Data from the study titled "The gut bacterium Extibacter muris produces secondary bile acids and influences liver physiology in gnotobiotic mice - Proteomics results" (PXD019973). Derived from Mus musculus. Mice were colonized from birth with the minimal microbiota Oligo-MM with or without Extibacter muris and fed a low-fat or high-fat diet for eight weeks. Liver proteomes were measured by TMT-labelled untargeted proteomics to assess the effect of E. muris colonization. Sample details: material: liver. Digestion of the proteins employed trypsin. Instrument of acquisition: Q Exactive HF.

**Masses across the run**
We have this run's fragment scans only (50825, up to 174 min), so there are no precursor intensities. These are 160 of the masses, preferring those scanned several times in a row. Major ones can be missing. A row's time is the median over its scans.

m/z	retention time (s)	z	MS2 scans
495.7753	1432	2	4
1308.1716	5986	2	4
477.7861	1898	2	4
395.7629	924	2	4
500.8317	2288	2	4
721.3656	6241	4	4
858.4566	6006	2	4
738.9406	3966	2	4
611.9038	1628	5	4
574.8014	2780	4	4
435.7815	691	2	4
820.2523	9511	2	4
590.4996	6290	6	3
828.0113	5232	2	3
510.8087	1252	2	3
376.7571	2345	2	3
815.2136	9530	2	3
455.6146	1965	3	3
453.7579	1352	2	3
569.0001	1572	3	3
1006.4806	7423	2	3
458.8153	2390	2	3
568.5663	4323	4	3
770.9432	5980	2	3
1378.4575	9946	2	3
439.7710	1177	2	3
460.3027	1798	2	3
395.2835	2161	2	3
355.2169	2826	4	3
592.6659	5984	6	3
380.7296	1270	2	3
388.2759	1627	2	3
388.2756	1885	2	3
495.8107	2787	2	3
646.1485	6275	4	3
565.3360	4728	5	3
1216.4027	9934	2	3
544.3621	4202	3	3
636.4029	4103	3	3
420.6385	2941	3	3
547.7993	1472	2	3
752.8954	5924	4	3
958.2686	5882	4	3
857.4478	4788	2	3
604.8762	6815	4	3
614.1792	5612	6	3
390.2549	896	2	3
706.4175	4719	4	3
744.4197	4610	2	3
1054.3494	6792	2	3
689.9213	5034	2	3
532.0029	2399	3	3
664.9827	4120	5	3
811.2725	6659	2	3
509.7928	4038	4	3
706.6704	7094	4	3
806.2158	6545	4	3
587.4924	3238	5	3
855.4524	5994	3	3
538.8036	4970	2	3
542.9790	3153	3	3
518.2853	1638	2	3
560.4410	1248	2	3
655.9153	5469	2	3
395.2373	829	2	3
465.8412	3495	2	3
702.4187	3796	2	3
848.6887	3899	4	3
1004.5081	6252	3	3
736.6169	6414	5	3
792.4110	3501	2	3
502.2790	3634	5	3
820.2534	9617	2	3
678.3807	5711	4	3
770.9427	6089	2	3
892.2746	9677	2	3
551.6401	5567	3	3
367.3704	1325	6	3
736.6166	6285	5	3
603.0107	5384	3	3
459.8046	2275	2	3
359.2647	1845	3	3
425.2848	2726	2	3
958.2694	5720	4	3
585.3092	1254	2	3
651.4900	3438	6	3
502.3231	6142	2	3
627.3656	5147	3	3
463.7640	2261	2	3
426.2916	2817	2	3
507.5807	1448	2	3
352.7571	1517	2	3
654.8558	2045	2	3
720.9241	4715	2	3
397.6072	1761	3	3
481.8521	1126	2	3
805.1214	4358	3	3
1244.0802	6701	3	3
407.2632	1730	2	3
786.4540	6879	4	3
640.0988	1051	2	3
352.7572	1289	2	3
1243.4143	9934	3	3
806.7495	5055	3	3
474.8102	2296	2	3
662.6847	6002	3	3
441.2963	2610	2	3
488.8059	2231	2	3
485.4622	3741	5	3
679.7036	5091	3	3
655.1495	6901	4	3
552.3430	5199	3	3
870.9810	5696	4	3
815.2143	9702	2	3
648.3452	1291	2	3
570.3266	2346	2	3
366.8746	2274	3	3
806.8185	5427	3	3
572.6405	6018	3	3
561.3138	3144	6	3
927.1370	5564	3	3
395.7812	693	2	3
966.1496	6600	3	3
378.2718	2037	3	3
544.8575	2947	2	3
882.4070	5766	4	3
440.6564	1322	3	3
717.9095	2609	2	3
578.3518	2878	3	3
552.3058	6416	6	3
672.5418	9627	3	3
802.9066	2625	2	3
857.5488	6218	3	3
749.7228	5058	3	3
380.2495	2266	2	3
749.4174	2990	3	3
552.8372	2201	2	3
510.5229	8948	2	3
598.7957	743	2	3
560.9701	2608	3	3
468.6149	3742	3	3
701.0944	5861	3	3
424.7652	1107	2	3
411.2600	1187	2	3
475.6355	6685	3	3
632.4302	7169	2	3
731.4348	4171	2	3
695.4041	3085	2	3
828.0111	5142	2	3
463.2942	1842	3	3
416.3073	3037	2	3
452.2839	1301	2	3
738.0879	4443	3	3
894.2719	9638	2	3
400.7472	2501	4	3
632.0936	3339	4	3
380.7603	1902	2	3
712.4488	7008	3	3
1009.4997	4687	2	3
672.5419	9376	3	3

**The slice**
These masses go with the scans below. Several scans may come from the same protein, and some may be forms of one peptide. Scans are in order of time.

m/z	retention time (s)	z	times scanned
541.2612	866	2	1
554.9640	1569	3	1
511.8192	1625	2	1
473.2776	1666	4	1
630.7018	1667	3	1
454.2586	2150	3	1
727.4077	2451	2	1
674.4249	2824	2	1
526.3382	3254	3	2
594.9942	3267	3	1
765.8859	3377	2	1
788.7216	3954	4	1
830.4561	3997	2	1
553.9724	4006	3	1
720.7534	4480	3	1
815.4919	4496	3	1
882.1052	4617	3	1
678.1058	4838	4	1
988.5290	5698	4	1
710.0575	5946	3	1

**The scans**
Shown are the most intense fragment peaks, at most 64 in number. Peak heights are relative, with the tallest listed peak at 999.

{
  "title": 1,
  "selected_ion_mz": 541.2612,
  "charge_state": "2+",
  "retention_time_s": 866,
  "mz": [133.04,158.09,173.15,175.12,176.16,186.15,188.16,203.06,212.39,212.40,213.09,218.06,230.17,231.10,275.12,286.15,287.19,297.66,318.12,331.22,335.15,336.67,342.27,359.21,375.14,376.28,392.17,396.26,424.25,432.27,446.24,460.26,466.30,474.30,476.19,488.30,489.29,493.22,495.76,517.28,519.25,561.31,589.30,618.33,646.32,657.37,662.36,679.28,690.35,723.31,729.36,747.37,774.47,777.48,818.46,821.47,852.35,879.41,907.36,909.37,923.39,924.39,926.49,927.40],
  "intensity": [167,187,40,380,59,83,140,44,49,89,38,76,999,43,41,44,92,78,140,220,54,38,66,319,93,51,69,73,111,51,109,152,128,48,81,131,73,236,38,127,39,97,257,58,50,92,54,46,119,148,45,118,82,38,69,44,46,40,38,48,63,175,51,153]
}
Match: [TMT6plex]-ETETGC[Carbamidomethyl]R, probability 99%
From: Murinoglobulin-1 (Mug1, P28665)
Peak assignments: 133.04 immonium C(cam); 158.09 y1-NH3; 175.12 y1; 230.17 whole tag; 318.12 y2-NH3; 331.22 a1; 335.15 y2; 359.21 b1; 375.14 y3-NH3; 392.17 y3; 432.27 a2; 460.26 b2; 476.19 y4-NH3; 493.22 y4; 561.31 a3; 589.30 b3; 662.36 a4; 690.35 b4; 723.31 y6; 729.36 b5-H2O; 747.37 b5

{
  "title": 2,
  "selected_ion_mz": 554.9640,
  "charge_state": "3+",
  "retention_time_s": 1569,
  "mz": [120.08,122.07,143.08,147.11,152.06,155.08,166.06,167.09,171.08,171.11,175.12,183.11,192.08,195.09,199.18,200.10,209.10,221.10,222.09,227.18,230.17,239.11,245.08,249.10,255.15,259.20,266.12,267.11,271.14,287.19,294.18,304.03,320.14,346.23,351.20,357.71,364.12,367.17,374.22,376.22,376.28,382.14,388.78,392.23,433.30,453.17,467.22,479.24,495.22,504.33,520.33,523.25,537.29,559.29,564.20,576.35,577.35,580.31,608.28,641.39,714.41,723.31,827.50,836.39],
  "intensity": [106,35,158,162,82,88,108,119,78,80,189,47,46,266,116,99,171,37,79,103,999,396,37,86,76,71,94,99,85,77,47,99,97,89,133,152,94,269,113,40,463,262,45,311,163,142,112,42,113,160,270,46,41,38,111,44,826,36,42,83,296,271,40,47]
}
Match: AAQAHEDIIHGSGK[TMT6plex], probability 99%
From: Quinone oxidoreductase (Cryz, P47199)
Peak assignments: 143.08 b2; 230.17 whole tag; 271.14 b3; 357.71 y5++; 364.12 internal HED-H2O; 376.28 y1; 382.14 internal HED; 433.30 y2; 453.17 internal AHED; 479.24 b5; 495.22 internal HEDI; 520.33 y3; 577.35 y4; 608.28 b6; 714.41 y5; 723.31 b7; 827.50 y6; 836.39 b8

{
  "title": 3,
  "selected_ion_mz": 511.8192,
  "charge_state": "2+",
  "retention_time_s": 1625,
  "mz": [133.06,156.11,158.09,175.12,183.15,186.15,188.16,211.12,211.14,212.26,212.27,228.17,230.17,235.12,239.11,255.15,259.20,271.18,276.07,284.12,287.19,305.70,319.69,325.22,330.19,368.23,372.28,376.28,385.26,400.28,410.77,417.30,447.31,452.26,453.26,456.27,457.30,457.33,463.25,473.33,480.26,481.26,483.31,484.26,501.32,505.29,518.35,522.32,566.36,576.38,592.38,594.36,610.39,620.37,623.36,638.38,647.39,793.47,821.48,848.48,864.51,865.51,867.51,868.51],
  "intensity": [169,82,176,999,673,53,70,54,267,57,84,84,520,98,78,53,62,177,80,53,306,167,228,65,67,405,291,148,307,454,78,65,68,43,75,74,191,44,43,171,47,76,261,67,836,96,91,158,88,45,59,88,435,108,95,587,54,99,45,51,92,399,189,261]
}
Match: [TMT6plex]-GLTHPIR, probability 99%
From: Glutathione S-transferase Mu 1 (Gstm1, P10649)
Peak assignments: 158.09 y1-NH3; 175.12 y1; 183.15 internal PI-CO; 211.12 internal TH-CO; 211.14 internal PI; 230.17 whole tag; 235.12 internal HP; 239.11 internal TH; 259.20 a1; 271.18 y2-NH3; 287.19 b1; 319.69 b4++; 368.23 y3-NH3; 372.28 a2; 385.26 y3; 400.28 b2; 473.33 a3; 483.31 b3-H2O; 501.32 b3; 505.29 y4-NH3; 522.32 y4; 610.39 a4; 620.37 b4-H2O; 623.36 y5; 638.38 b4

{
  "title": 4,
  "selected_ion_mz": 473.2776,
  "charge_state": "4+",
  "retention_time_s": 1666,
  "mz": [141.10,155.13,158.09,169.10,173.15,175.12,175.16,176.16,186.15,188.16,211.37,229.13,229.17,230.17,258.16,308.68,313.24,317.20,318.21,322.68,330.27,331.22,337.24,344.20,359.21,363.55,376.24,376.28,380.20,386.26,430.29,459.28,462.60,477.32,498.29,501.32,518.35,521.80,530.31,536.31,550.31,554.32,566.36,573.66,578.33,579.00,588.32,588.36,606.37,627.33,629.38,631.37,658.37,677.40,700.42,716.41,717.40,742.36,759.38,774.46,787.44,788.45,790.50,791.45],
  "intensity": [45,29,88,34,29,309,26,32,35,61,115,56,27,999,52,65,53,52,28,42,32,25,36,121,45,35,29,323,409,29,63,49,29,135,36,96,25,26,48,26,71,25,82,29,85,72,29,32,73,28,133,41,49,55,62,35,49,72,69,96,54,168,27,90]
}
Match: [TMT6plex]-EREDK[TMT6plex]PAETK[TMT6plex], probability 99%
From: LIM domain and actin-binding protein 1 (Lima1, Q9ERG0)
Peak assignments: 230.17 whole tag; 258.16 b2++; 322.68 b3++; 331.22 a1; 359.21 b1; 376.28 y1; 380.20 b4++; 477.32 y2; 498.29 b2-NH3; 550.31 b5-NH3++; 566.36 y6++; 588.36 y3-H2O; 606.37 y3; 627.33 b3-NH3; 677.40 y4; 742.36 b4-NH3; 759.38 b4; 774.46 y5

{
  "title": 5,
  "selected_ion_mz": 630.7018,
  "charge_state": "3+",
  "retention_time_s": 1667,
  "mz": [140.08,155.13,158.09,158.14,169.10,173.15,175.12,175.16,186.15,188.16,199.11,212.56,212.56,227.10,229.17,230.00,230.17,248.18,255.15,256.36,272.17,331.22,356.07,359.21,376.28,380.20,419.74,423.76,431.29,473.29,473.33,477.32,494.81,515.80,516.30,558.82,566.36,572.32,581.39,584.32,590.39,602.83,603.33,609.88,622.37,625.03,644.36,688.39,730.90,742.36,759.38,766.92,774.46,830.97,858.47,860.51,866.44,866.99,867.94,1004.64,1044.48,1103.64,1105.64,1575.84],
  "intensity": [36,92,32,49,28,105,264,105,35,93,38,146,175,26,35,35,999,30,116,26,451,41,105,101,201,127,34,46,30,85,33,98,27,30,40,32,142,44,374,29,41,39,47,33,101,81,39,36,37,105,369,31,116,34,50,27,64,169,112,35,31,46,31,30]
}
Same neutral mass as scan 4, in a different charge state and at about the same time. Recurring here: scan 4's b1, b4, b4++, y1, y2, y5 and y6++.
Match: [TMT6plex]-EREDK[TMT6plex]PAETK[TMT6plex], probability 99%
From: LIM domain and actin-binding protein 1 (Lima1, Q9ERG0)
Peak assignments: 230.17 whole tag; 331.22 a1; 359.21 b1; 376.28 y1; 380.20 b4++; 477.32 y2; 558.82 b5++; 566.36 y6++; 625.03 p-NH3+++; 644.36 b3; 688.39 y8++; 742.36 b4-NH3; 759.38 b4; 774.46 y5

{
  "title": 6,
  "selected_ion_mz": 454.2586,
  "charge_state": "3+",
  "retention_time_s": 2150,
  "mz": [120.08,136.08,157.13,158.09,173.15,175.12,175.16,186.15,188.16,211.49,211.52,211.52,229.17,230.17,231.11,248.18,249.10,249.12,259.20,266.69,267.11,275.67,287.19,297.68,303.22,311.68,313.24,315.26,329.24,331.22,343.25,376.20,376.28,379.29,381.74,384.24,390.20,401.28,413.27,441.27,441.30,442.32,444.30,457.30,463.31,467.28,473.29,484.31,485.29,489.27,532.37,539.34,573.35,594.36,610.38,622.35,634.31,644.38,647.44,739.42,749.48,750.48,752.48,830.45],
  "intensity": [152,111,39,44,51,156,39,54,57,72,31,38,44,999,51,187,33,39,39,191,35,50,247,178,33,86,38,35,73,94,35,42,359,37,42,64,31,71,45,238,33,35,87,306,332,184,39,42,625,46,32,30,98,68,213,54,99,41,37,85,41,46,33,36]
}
Match: [TMT6plex]-GPTHEFSK[TMT6plex], probability 99%
From: Murinoglobulin-1 (Mug1, P28665) (or a close relative)
Peak assignments: 120.08 immonium F; 230.17 whole tag; 249.10 internal HE-H2O; 259.20 a1; 267.11 internal HE; 287.19 b1; 311.68 b4++; 376.20 b5++; 376.28 y1; 384.24 b2; 457.30 a3; 463.31 y2; 467.28 b3-H2O; 485.29 b3; 489.27 y6++; 594.36 a4; 610.38 y3; 622.35 b4; 739.42 y4

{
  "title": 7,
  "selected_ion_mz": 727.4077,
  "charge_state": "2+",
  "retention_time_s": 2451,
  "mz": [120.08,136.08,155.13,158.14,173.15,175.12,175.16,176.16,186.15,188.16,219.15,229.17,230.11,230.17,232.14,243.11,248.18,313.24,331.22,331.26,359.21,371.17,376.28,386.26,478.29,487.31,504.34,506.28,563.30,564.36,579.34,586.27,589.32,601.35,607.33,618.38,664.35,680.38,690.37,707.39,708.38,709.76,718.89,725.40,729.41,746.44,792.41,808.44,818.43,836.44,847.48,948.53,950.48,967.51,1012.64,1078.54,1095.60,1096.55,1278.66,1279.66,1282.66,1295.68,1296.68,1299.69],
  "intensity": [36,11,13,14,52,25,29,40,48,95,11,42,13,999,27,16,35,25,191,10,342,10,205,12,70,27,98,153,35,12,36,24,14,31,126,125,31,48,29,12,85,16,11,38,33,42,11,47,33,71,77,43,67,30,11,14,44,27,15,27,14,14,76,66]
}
Match: [TMT6plex]-EFTTQNQK[TMT6plex], probability 99%
From: LIM domain and actin-binding protein 1 (Lima1, Q9ERG0)
Peak assignments: 120.08 immonium F; 230.11 internal TQ; 230.17 whole tag; 243.11 internal QN; 331.22 a1; 359.21 b1; 371.17 internal QNQ; 376.28 y1; 478.29 a2; 487.31 y2-NH3; 504.34 y2; 506.28 b2; 579.34 a3; 589.32 b3-H2O; 601.35 y3-NH3; 607.33 b3; 618.38 y3; 680.38 a4; 690.37 b4-H2O; 708.38 b4; 718.89 p-NH3++; 729.41 y4-NH3; 746.44 y4; 808.44 a5; 818.43 b5-H2O; 836.44 b5; 847.48 y5; 948.53 y6; 950.48 b6; 1078.54 b7; 1095.60 y7

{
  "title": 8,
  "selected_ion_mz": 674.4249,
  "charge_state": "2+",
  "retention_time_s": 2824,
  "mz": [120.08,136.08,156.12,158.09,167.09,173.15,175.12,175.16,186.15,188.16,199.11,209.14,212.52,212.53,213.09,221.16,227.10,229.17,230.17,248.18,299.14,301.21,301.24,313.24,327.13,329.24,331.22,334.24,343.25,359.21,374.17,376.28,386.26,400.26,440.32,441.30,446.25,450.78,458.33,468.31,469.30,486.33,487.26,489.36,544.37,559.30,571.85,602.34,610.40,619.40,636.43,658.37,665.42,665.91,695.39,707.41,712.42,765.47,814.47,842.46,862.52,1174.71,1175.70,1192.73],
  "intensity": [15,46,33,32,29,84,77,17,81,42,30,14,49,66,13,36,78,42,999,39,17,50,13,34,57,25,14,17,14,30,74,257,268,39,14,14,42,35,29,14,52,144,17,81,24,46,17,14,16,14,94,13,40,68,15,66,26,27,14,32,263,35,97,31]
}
Match: QK[TMT6plex]PEFLK[TMT6plex], probability 99%
From: Glutathione S-transferase Mu 1 (Gstm1, P10649) (or a close relative)
Peak assignments: 120.08 immonium F; 230.17 whole tag; 374.17 internal PEF; 376.28 y1; 458.33 a2; 468.31 b2-H2O; 469.30 b2-NH3; 486.33 b2; 487.26 internal PEFL; 489.36 y2; 610.40 y6++; 619.40 y3-NH3; 636.43 y3; 665.42 p-H2O++; 665.91 p-NH3++; 695.39 b4-NH3; 712.42 b4; 765.47 y4; 842.46 b5-NH3; 862.52 y5

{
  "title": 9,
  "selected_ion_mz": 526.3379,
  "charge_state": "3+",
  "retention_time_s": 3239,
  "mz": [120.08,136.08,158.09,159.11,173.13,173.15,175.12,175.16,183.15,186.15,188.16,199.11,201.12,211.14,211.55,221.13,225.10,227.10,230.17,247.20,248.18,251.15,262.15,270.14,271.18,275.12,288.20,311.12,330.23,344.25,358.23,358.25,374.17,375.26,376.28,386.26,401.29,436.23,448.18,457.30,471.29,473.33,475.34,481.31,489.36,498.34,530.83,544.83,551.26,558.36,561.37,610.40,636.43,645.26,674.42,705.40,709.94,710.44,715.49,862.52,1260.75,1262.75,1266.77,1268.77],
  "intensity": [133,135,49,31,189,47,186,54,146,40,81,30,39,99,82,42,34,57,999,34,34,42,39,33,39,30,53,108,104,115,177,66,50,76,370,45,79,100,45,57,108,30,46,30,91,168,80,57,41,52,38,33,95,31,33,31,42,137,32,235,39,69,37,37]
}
Against scan 8, this peptide measures about 229.16 Da heavier. The peaks in common include scan 8's y1, y2, y3, y5 and y6++. Shifted by that mass: scan 8's b2 to 715.49.
Match: [TMT6plex]-QK[TMT6plex]PEFLK[TMT6plex], probability 99%
From: Glutathione S-transferase Mu 1 (Gstm1, P10649) (or a close relative)
Peak assignments: 120.08 immonium F; 230.17 whole tag; 330.23 a1; 358.23 b1; 358.25 b2++; 374.17 internal PEF; 376.28 y1; 471.29 b4++; 489.36 y2; 544.83 b5++; 610.40 y6++; 636.43 y3; 715.49 b2; 862.52 y5

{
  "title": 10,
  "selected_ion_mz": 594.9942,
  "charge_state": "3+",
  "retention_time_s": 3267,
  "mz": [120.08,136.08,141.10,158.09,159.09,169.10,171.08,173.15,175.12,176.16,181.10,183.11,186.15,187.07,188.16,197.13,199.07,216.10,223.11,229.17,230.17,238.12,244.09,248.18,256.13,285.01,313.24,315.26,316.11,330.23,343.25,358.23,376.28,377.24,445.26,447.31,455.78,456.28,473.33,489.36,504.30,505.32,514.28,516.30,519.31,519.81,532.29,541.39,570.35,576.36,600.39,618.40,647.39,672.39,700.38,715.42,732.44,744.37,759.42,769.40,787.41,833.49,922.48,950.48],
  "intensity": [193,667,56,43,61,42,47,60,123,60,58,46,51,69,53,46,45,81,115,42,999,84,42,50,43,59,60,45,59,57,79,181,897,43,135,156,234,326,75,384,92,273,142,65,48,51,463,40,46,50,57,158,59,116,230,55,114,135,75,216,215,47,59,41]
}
Match: [TMT6plex]-QSSPASYTNELK[TMT6plex], probability 99%
From: LIM domain and actin-binding protein 1 (Lima1, Q9ERG0)
Peak assignments: 136.08 immonium Y; 141.10 internal PA-CO; 169.10 internal PA; 216.10 internal TN; 230.17 whole tag; 238.12 internal SPA-H2O; 244.09 internal NE; 256.13 internal SPA; 330.23 a1; 358.23 b1; 376.28 y1; 445.26 b2; 489.36 y2; 504.30 a3; 514.28 b3-H2O; 532.29 b3; 600.39 y3-H2O; 618.40 y3; 672.39 a5; 700.38 b5; 715.42 y4-NH3; 732.44 y4; 759.42 a6; 769.40 b6-H2O; 787.41 b6; 833.49 y5; 922.48 a7; 950.48 b7

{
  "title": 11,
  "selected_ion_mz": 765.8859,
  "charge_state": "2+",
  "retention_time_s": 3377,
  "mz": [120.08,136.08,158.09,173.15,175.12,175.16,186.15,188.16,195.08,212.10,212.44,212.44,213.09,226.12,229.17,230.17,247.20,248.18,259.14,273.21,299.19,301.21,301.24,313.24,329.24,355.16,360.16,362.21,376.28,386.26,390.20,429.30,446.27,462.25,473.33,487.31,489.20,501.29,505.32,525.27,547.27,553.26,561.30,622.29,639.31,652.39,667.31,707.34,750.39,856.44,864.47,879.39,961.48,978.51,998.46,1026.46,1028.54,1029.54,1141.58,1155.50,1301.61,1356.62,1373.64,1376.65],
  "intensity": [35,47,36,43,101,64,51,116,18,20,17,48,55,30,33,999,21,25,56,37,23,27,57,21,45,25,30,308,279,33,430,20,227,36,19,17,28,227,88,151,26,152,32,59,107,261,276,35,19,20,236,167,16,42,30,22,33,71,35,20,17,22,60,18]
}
Match: [TMT6plex]-C[Carbamidomethyl]YNPDFEK[TMT6plex], probability 99%
From: Glutathione S-transferase Mu 1 (Gstm1, P10649)
Peak assignments: 120.08 immonium F; 136.08 immonium Y; 212.10 internal NP; 213.09 internal PD; 230.17 whole tag; 360.16 internal PDF; 362.21 a1; 376.28 y1; 390.20 b1; 487.31 y2-H2O; 489.20 internal PDFE; 505.32 y2; 525.27 a2; 553.26 b2; 639.31 a3; 652.39 y3; 667.31 b3; 750.39 y4-NH3; 864.47 y5; 879.39 b5; 961.48 y6-NH3; 978.51 y6; 998.46 a6; 1026.46 b6; 1141.58 y7; 1155.50 b7

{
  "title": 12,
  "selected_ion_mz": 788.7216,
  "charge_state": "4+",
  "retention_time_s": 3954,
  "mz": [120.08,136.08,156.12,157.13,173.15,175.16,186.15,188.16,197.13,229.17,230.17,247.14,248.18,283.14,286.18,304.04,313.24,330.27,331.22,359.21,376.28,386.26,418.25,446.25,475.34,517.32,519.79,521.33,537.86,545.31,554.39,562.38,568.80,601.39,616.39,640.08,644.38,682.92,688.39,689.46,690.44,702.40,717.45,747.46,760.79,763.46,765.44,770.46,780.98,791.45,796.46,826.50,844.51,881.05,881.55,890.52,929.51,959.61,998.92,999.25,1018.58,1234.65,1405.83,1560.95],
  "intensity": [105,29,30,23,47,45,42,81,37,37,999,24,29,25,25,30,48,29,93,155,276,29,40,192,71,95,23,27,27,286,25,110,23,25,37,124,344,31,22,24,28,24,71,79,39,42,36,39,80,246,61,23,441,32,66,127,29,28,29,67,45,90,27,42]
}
Match: [TMT6plex]-ESVVFVQTDK[TMT6plex]PVYK[TMT6plex]PGQSVK[TMT6plex], probability 99%
From: Murinoglobulin-1 (Mug1, P28665) (or a close relative)
Peak assignments: 120.08 immonium F; 136.08 immonium Y; 197.13 internal PV; 230.17 whole tag; 247.14 internal VF; 283.14 internal PGQ; 286.18 internal SVV; 331.22 a1; 359.21 b1; 376.28 y1; 418.25 a2; 446.25 b2; 475.34 y2; 517.32 a3; 521.33 internal YK[TMT6plex]; 545.31 b3; 554.39 internal K[TMT6plex]PV; 562.38 y3; 601.39 y7++; 616.39 a4; 640.08 y11+++; 644.38 b4; 682.92 y8++; 690.44 y4; 702.40 internal QTDK[TMT6plex]; 717.45 internal K[TMT6plex]PVY; 747.46 y5; 763.46 a5; 780.98 y10++; 791.45 b5; 796.46 b10++; 826.50 y6-H2O; 844.51 y6; 890.52 b6; 959.61 y11++; 1018.58 b7; 1234.65 b9; 1560.95 y10

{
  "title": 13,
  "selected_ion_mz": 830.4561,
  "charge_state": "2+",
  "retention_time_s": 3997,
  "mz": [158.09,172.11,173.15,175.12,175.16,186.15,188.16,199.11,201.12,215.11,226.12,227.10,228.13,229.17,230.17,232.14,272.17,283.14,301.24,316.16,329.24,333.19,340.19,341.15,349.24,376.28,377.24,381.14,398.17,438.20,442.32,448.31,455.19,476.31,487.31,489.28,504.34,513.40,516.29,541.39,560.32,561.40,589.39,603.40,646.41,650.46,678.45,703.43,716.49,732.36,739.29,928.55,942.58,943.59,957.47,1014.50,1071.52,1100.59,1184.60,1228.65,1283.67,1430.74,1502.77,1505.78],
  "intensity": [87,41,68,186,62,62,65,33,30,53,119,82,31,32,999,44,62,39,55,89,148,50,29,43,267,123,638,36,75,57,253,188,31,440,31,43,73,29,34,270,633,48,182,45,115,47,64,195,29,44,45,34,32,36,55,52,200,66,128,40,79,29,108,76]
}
Match: [TMT6plex]-FVIGGPQGDAGVTGR, probability 99%
From: S-adenosylmethionine synthase isoform type-1 (Mat1a, Q91X83)
Peak assignments: 158.09 y1-NH3; 175.12 y1; 201.12 internal VT; 215.11 y2-NH3; 226.12 internal PQ; 228.13 internal IGG; 230.17 whole tag; 232.14 y2; 283.14 internal GPQ; 316.16 y3-NH3; 333.19 y3; 349.24 a1; 377.24 b1; 398.17 internal PQGD; 448.31 a2; 476.31 b2; 489.28 y5; 560.32 y6; 561.40 a3; 589.39 b3; 646.41 b4; 703.43 b5; 732.36 y8; 928.55 b7; 957.47 y10; 1014.50 y11; 1071.52 y12; 1100.59 b9; 1184.60 y13; 1228.65 b11; 1283.67 y14

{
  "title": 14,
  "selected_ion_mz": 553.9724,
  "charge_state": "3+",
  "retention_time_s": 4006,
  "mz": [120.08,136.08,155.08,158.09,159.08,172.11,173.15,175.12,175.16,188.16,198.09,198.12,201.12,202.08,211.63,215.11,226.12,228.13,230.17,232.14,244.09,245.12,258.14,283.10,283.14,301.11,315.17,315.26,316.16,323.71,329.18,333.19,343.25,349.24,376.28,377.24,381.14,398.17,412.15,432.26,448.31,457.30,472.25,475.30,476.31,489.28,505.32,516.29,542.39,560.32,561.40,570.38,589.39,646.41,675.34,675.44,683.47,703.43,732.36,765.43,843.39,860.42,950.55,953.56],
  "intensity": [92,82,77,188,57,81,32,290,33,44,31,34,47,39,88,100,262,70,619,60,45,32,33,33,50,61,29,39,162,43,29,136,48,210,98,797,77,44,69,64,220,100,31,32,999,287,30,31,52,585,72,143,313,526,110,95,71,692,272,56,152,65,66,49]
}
Same neutral mass as scan 13, in a different charge state and at about the same time. Shared peaks include that scan's b4, b5, y1, y2, y3, y5, y6 and y8.
Match: [TMT6plex]-FVIGGPQGDAGVTGR, probability 99%
From: S-adenosylmethionine synthase isoform type-1 (Mat1a, Q91X83)
Peak assignments: 120.08 immonium F; 155.08 internal GP; 158.09 y1-NH3; 159.08 internal TG; 175.12 y1; 198.12 internal PQ-CO; 201.12 internal VT; 215.11 y2-NH3; 226.12 internal PQ; 228.13 internal IGG; 230.17 whole tag; 232.14 y2; 244.09 internal GDA; 258.14 internal GVT; 283.14 internal GPQ; 301.11 internal QGD; 315.17 internal GVTG; 316.16 y3-NH3; 329.18 internal AGVT; 333.19 y3; 349.24 a1; 377.24 b1; 398.17 internal PQGD; 432.26 y4; 448.31 a2; 472.25 y5-NH3; 476.31 b2; 489.28 y5; 560.32 y6; 561.40 a3; 589.39 b3; 646.41 b4; 675.34 y7; 675.44 a5; 703.43 b5; 732.36 y8; 843.39 y9-NH3; 860.42 y9

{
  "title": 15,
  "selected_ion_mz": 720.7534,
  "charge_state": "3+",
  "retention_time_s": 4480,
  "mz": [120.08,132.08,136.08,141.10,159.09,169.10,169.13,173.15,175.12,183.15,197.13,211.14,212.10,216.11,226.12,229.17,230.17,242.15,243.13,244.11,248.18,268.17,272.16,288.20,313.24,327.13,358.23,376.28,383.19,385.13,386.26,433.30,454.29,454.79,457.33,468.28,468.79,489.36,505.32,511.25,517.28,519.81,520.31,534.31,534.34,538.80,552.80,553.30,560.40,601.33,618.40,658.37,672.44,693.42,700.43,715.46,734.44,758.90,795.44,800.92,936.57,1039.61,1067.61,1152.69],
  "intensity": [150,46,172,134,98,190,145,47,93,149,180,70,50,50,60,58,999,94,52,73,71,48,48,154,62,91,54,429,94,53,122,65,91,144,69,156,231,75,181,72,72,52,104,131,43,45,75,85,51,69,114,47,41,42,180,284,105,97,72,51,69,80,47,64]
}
Match: GWVK[TMT6plex]PVIGSEYPLEK[TMT6plex], probability 90%
From: Quinone oxidoreductase (Cryz, P47199)
Peak assignments: 136.08 immonium Y; 159.09 immonium W; 216.11 a2; 230.17 whole tag; 244.11 b2; 358.23 y4++; 376.28 y1; 505.32 y2; 618.40 y3; 672.44 a4; 700.43 b4; 715.46 y4

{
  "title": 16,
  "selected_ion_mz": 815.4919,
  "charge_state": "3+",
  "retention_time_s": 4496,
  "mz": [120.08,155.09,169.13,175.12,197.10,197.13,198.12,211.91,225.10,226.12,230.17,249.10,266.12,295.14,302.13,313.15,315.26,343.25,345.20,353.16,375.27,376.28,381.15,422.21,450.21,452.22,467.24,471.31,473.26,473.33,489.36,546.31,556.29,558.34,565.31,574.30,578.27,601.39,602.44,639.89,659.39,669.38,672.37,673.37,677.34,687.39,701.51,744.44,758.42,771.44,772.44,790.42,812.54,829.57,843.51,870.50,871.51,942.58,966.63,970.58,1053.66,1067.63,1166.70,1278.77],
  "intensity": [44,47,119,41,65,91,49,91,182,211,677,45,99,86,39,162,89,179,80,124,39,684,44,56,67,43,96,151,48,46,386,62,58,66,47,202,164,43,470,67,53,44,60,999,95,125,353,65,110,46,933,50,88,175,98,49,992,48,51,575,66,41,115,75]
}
Match: [TMT6plex]-LQSDVVVPVPQSHQVLIK[TMT6plex], probability 99%
From: Quinone oxidoreductase (Cryz, P47199)
Peak assignments: 169.13 internal VP-CO; 197.10 internal SH-CO; 197.13 internal VP; 198.12 internal PQ-CO; 225.10 internal SH; 226.12 internal PQ; 230.17 whole tag; 266.12 internal HQ; 295.14 internal PQS-H2O; 302.13 internal SDV; 313.15 internal PQS; 315.26 a1; 343.25 b1; 353.16 internal QSH; 376.28 y1; 450.21 internal PQSH; 452.22 internal SHQV; 471.31 b2; 489.36 y2; 558.34 b3; 578.27 internal PQSHQ; 602.44 y3; 639.89 y9++; 673.37 b4; 677.34 internal PQSHQV; 701.51 y4; 744.44 a5; 772.44 b5; 812.54 y5-NH3; 829.57 y5; 843.51 a6; 871.51 b6; 942.58 a7; 966.63 y6; 970.58 b7; 1053.66 y7; 1067.63 b8; 1166.70 b9; 1278.77 y9

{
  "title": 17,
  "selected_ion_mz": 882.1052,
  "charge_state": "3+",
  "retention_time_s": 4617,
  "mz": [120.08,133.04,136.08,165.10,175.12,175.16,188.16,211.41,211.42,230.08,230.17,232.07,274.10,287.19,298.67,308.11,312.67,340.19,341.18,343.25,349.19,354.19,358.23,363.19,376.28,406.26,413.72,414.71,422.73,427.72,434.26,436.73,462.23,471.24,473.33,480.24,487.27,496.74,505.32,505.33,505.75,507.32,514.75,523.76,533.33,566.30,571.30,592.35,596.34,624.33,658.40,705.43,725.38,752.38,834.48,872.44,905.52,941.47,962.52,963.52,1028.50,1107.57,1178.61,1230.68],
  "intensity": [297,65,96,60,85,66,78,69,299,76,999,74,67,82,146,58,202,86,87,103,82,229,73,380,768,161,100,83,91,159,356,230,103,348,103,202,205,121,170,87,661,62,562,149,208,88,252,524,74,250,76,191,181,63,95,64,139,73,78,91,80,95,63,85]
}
Match: [TMT6plex]-QEHTFSSLFC[Carbamidomethyl]ASDAEISEK[TMT6plex], probability 99%
From: Murinoglobulin-1 (Mug1, P28665)
Peak assignments: 120.08 immonium F; 133.04 immonium C(cam); 230.17 whole tag; 232.07 internal C[Carbamidomethyl]A; 274.10 internal ASD; 308.11 internal FC[Carbamidomethyl]; 312.67 b3++; 354.19 b4-H2O++; 358.23 b1; 363.19 b4++; 376.28 y1; 427.72 b5-H2O++; 436.73 b5++; 471.24 b6-H2O++; 480.24 b6++; 487.27 b2; 505.32 y2; 514.75 b7-H2O++; 523.76 b7++; 571.30 b8-H2O++; 592.35 y3; 596.34 a3; 624.33 b3; 705.43 y4; 725.38 b4; 834.48 y5; 872.44 b5; 905.52 y6; 941.47 b6-H2O; 1028.50 b7-H2O; 1107.57 y8; 1178.61 y9

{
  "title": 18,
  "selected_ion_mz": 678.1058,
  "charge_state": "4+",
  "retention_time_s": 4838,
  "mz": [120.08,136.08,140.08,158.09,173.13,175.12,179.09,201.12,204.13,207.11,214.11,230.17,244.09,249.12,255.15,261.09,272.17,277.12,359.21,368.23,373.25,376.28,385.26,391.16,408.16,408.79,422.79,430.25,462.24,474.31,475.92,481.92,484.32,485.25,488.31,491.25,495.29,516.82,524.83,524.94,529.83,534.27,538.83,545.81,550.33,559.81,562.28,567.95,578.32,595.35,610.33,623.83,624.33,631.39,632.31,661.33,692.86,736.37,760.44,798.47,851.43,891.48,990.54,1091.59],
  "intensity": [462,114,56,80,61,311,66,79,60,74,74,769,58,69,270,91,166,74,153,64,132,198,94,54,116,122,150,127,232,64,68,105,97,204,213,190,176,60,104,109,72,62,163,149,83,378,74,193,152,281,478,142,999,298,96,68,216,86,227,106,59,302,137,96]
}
Match: [TMT6plex]-ESGEK[TMT6plex]EEHSFTVMEFVLPR, probability 99%
From: Murinoglobulin-1 (Mug1, P28665)
Peak assignments: 120.08 immonium F; 158.09 y1-NH3; 173.13 internal TV-CO; 175.12 y1; 201.12 internal TV; 230.17 whole tag; 249.12 internal FT; 255.15 y2-NH3; 261.09 internal ME; 272.17 y2; 277.12 internal EF; 359.21 b1; 368.23 y3-NH3; 385.26 y3; 408.16 internal MEF; 462.24 b8+++; 484.32 y4; 491.25 b9+++; 495.29 b5++; 559.81 b6++; 624.33 b7++; 631.39 y5; 632.31 b4; 692.86 b8++; 736.37 b9++; 760.44 y6; 851.43 b11-H2O++; 891.48 y7; 990.54 y8; 1091.59 y9

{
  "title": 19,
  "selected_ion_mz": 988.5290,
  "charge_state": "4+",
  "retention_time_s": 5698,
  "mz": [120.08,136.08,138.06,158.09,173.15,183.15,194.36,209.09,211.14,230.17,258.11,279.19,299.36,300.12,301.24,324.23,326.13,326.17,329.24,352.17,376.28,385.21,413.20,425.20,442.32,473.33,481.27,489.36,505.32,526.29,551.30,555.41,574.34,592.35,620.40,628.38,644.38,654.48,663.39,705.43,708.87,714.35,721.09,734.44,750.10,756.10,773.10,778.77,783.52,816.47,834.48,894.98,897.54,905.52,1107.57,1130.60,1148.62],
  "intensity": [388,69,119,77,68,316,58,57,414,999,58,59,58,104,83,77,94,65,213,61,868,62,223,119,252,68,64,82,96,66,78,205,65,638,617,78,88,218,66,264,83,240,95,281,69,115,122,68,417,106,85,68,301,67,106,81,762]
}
Relative to scan 17, the neutral mass is about 1306.79 Da heavier. The peaks in common include that scan's y1, y2, y3, y4, y5, y6 and y8.
Match: [TMT6plex]-VLIVEPEGIK[TMT6plex]QEHTFSSLFC[Carbamidomethyl]ASDAEISEK[TMT6plex], probability 99%
From: Murinoglobulin-1 (Mug1, P28665)
Peak assignments: 120.08 immonium F; 230.17 whole tag; 258.11 internal QE; 301.24 a1; 326.17 internal VEP; 329.24 b1; 376.28 y1; 442.32 b2; 505.32 y2; 555.41 b3; 574.34 y3-H2O; 592.35 y3; 644.38 b13+++; 654.48 b4; 705.43 y4; 756.10 b16+++; 783.52 b5; 816.47 y5-H2O; 834.48 y5; 897.54 b12++; 905.52 y6; 1107.57 y8

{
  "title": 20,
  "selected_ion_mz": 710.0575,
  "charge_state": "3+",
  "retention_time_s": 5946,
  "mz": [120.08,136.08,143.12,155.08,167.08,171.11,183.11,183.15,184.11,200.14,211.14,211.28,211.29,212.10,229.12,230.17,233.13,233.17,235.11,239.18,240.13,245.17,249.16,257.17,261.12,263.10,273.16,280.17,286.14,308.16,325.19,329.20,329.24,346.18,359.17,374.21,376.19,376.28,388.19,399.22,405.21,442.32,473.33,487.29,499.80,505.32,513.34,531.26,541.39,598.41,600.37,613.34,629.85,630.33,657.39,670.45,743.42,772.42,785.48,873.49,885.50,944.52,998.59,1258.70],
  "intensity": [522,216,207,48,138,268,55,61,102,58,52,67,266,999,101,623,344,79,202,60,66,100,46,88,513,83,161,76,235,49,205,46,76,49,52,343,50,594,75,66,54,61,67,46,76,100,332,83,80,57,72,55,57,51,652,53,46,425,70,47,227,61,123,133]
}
Match: LGLDFPNLPYLIDGSHK[TMT6plex], probability 99%
From: Glutathione S-transferase Mu 1 (Gstm1, P10649) (or a close relative)
Peak assignments: 120.08 immonium F; 136.08 immonium Y; 143.12 a2; 171.11 b2; 230.17 whole tag; 257.17 y2++; 286.14 internal GLD; 325.19 internal PNL; 329.20 y4++; 359.17 internal FPN; 374.21 internal LPY; 376.19 internal LDF; 376.28 y1; 399.22 b4; 487.29 internal LPYL; 499.80 y7++; 513.34 y2; 600.37 y3; 629.85 y9++; 657.39 y4; 743.42 y11++; 772.42 y5; 885.50 y6; 998.59 y7; 1258.70 y9

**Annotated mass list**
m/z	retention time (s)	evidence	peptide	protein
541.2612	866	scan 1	[TMT6plex]-ETETGC[Carbamidomethyl]R	Mug1
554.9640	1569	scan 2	AAQAHEDIIHGSGK[TMT6plex]	Cryz
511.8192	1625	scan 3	[TMT6plex]-GLTHPIR	Gstm1
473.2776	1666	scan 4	[TMT6plex]-EREDK[TMT6plex]PAETK[TMT6plex]	Lima1
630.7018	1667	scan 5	[TMT6plex]-EREDK[TMT6plex]PAETK[TMT6plex]	Lima1
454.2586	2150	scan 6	[TMT6plex]-GPTHEFSK[TMT6plex]	Mug1 (or a close relative)
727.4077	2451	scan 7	[TMT6plex]-EFTTQNQK[TMT6plex]	Lima1
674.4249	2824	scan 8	QK[TMT6plex]PEFLK[TMT6plex]	Gstm1 (or a close relative)
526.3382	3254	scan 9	[TMT6plex]-QK[TMT6plex]PEFLK[TMT6plex]	Gstm1 (or a close relative)
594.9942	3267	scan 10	[TMT6plex]-QSSPASYTNELK[TMT6plex]	Lima1
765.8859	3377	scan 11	[TMT6plex]-C[Carbamidomethyl]YNPDFEK[TMT6plex]	Gstm1
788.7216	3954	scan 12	[TMT6plex]-ESVVFVQTDK[TMT6plex]PVYK[TMT6plex]PGQSVK[TMT6plex]	Mug1 (or a close relative)
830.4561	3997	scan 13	[TMT6plex]-FVIGGPQGDAGVTGR	Mat1a
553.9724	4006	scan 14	[TMT6plex]-FVIGGPQGDAGVTGR	Mat1a
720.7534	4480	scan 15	GWVK[TMT6plex]PVIGSEYPLEK[TMT6plex]	Cryz
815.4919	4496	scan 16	[TMT6plex]-LQSDVVVPVPQSHQVLIK[TMT6plex]	Cryz
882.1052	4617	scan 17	[TMT6plex]-QEHTFSSLFC[Carbamidomethyl]ASDAEISEK[TMT6plex]	Mug1
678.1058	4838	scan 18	[TMT6plex]-ESGEK[TMT6plex]EEHSFTVMEFVLPR	Mug1
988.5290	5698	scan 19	[TMT6plex]-VLIVEPEGIK[TMT6plex]QEHTFSSLFC[Carbamidomethyl]ASDAEISEK[TMT6plex]	Mug1
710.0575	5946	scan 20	LGLDFPNLPYLIDGSHK[TMT6plex]	Gstm1 (or a close relative)

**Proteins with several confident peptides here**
- Scans 1, 6, 12, 17, 18 and 19: 6 peptides of Murinoglobulin-1 (Mug1, P28665). These scans cover residues 109-116, 126-145, 210-228, 271-277 and 904-932 of its 1476 residues. 2 of the peptides could also come from a close relative.
- Scans 2, 15 and 16: 3 peptides of Quinone oxidoreductase (Cryz, P47199). These scans cover residues 24-41 and 295-323 of its 331 residues.
- Scans 3, 8, 9, 11 and 20: 4 peptides of Glutathione S-transferase Mu 1 (Gstm1, P10649). These scans cover residues 12-18, 53-69 and 115-129 of its 218 residues. 2 of the peptides could also come from a close relative.
- Scans 4, 5, 7 and 10: 3 peptides of LIM domain and actin-binding protein 1 (Lima1, Q9ERG0). These scans cover residues 281-292, 515-524 and 712-719 of its 753 residues.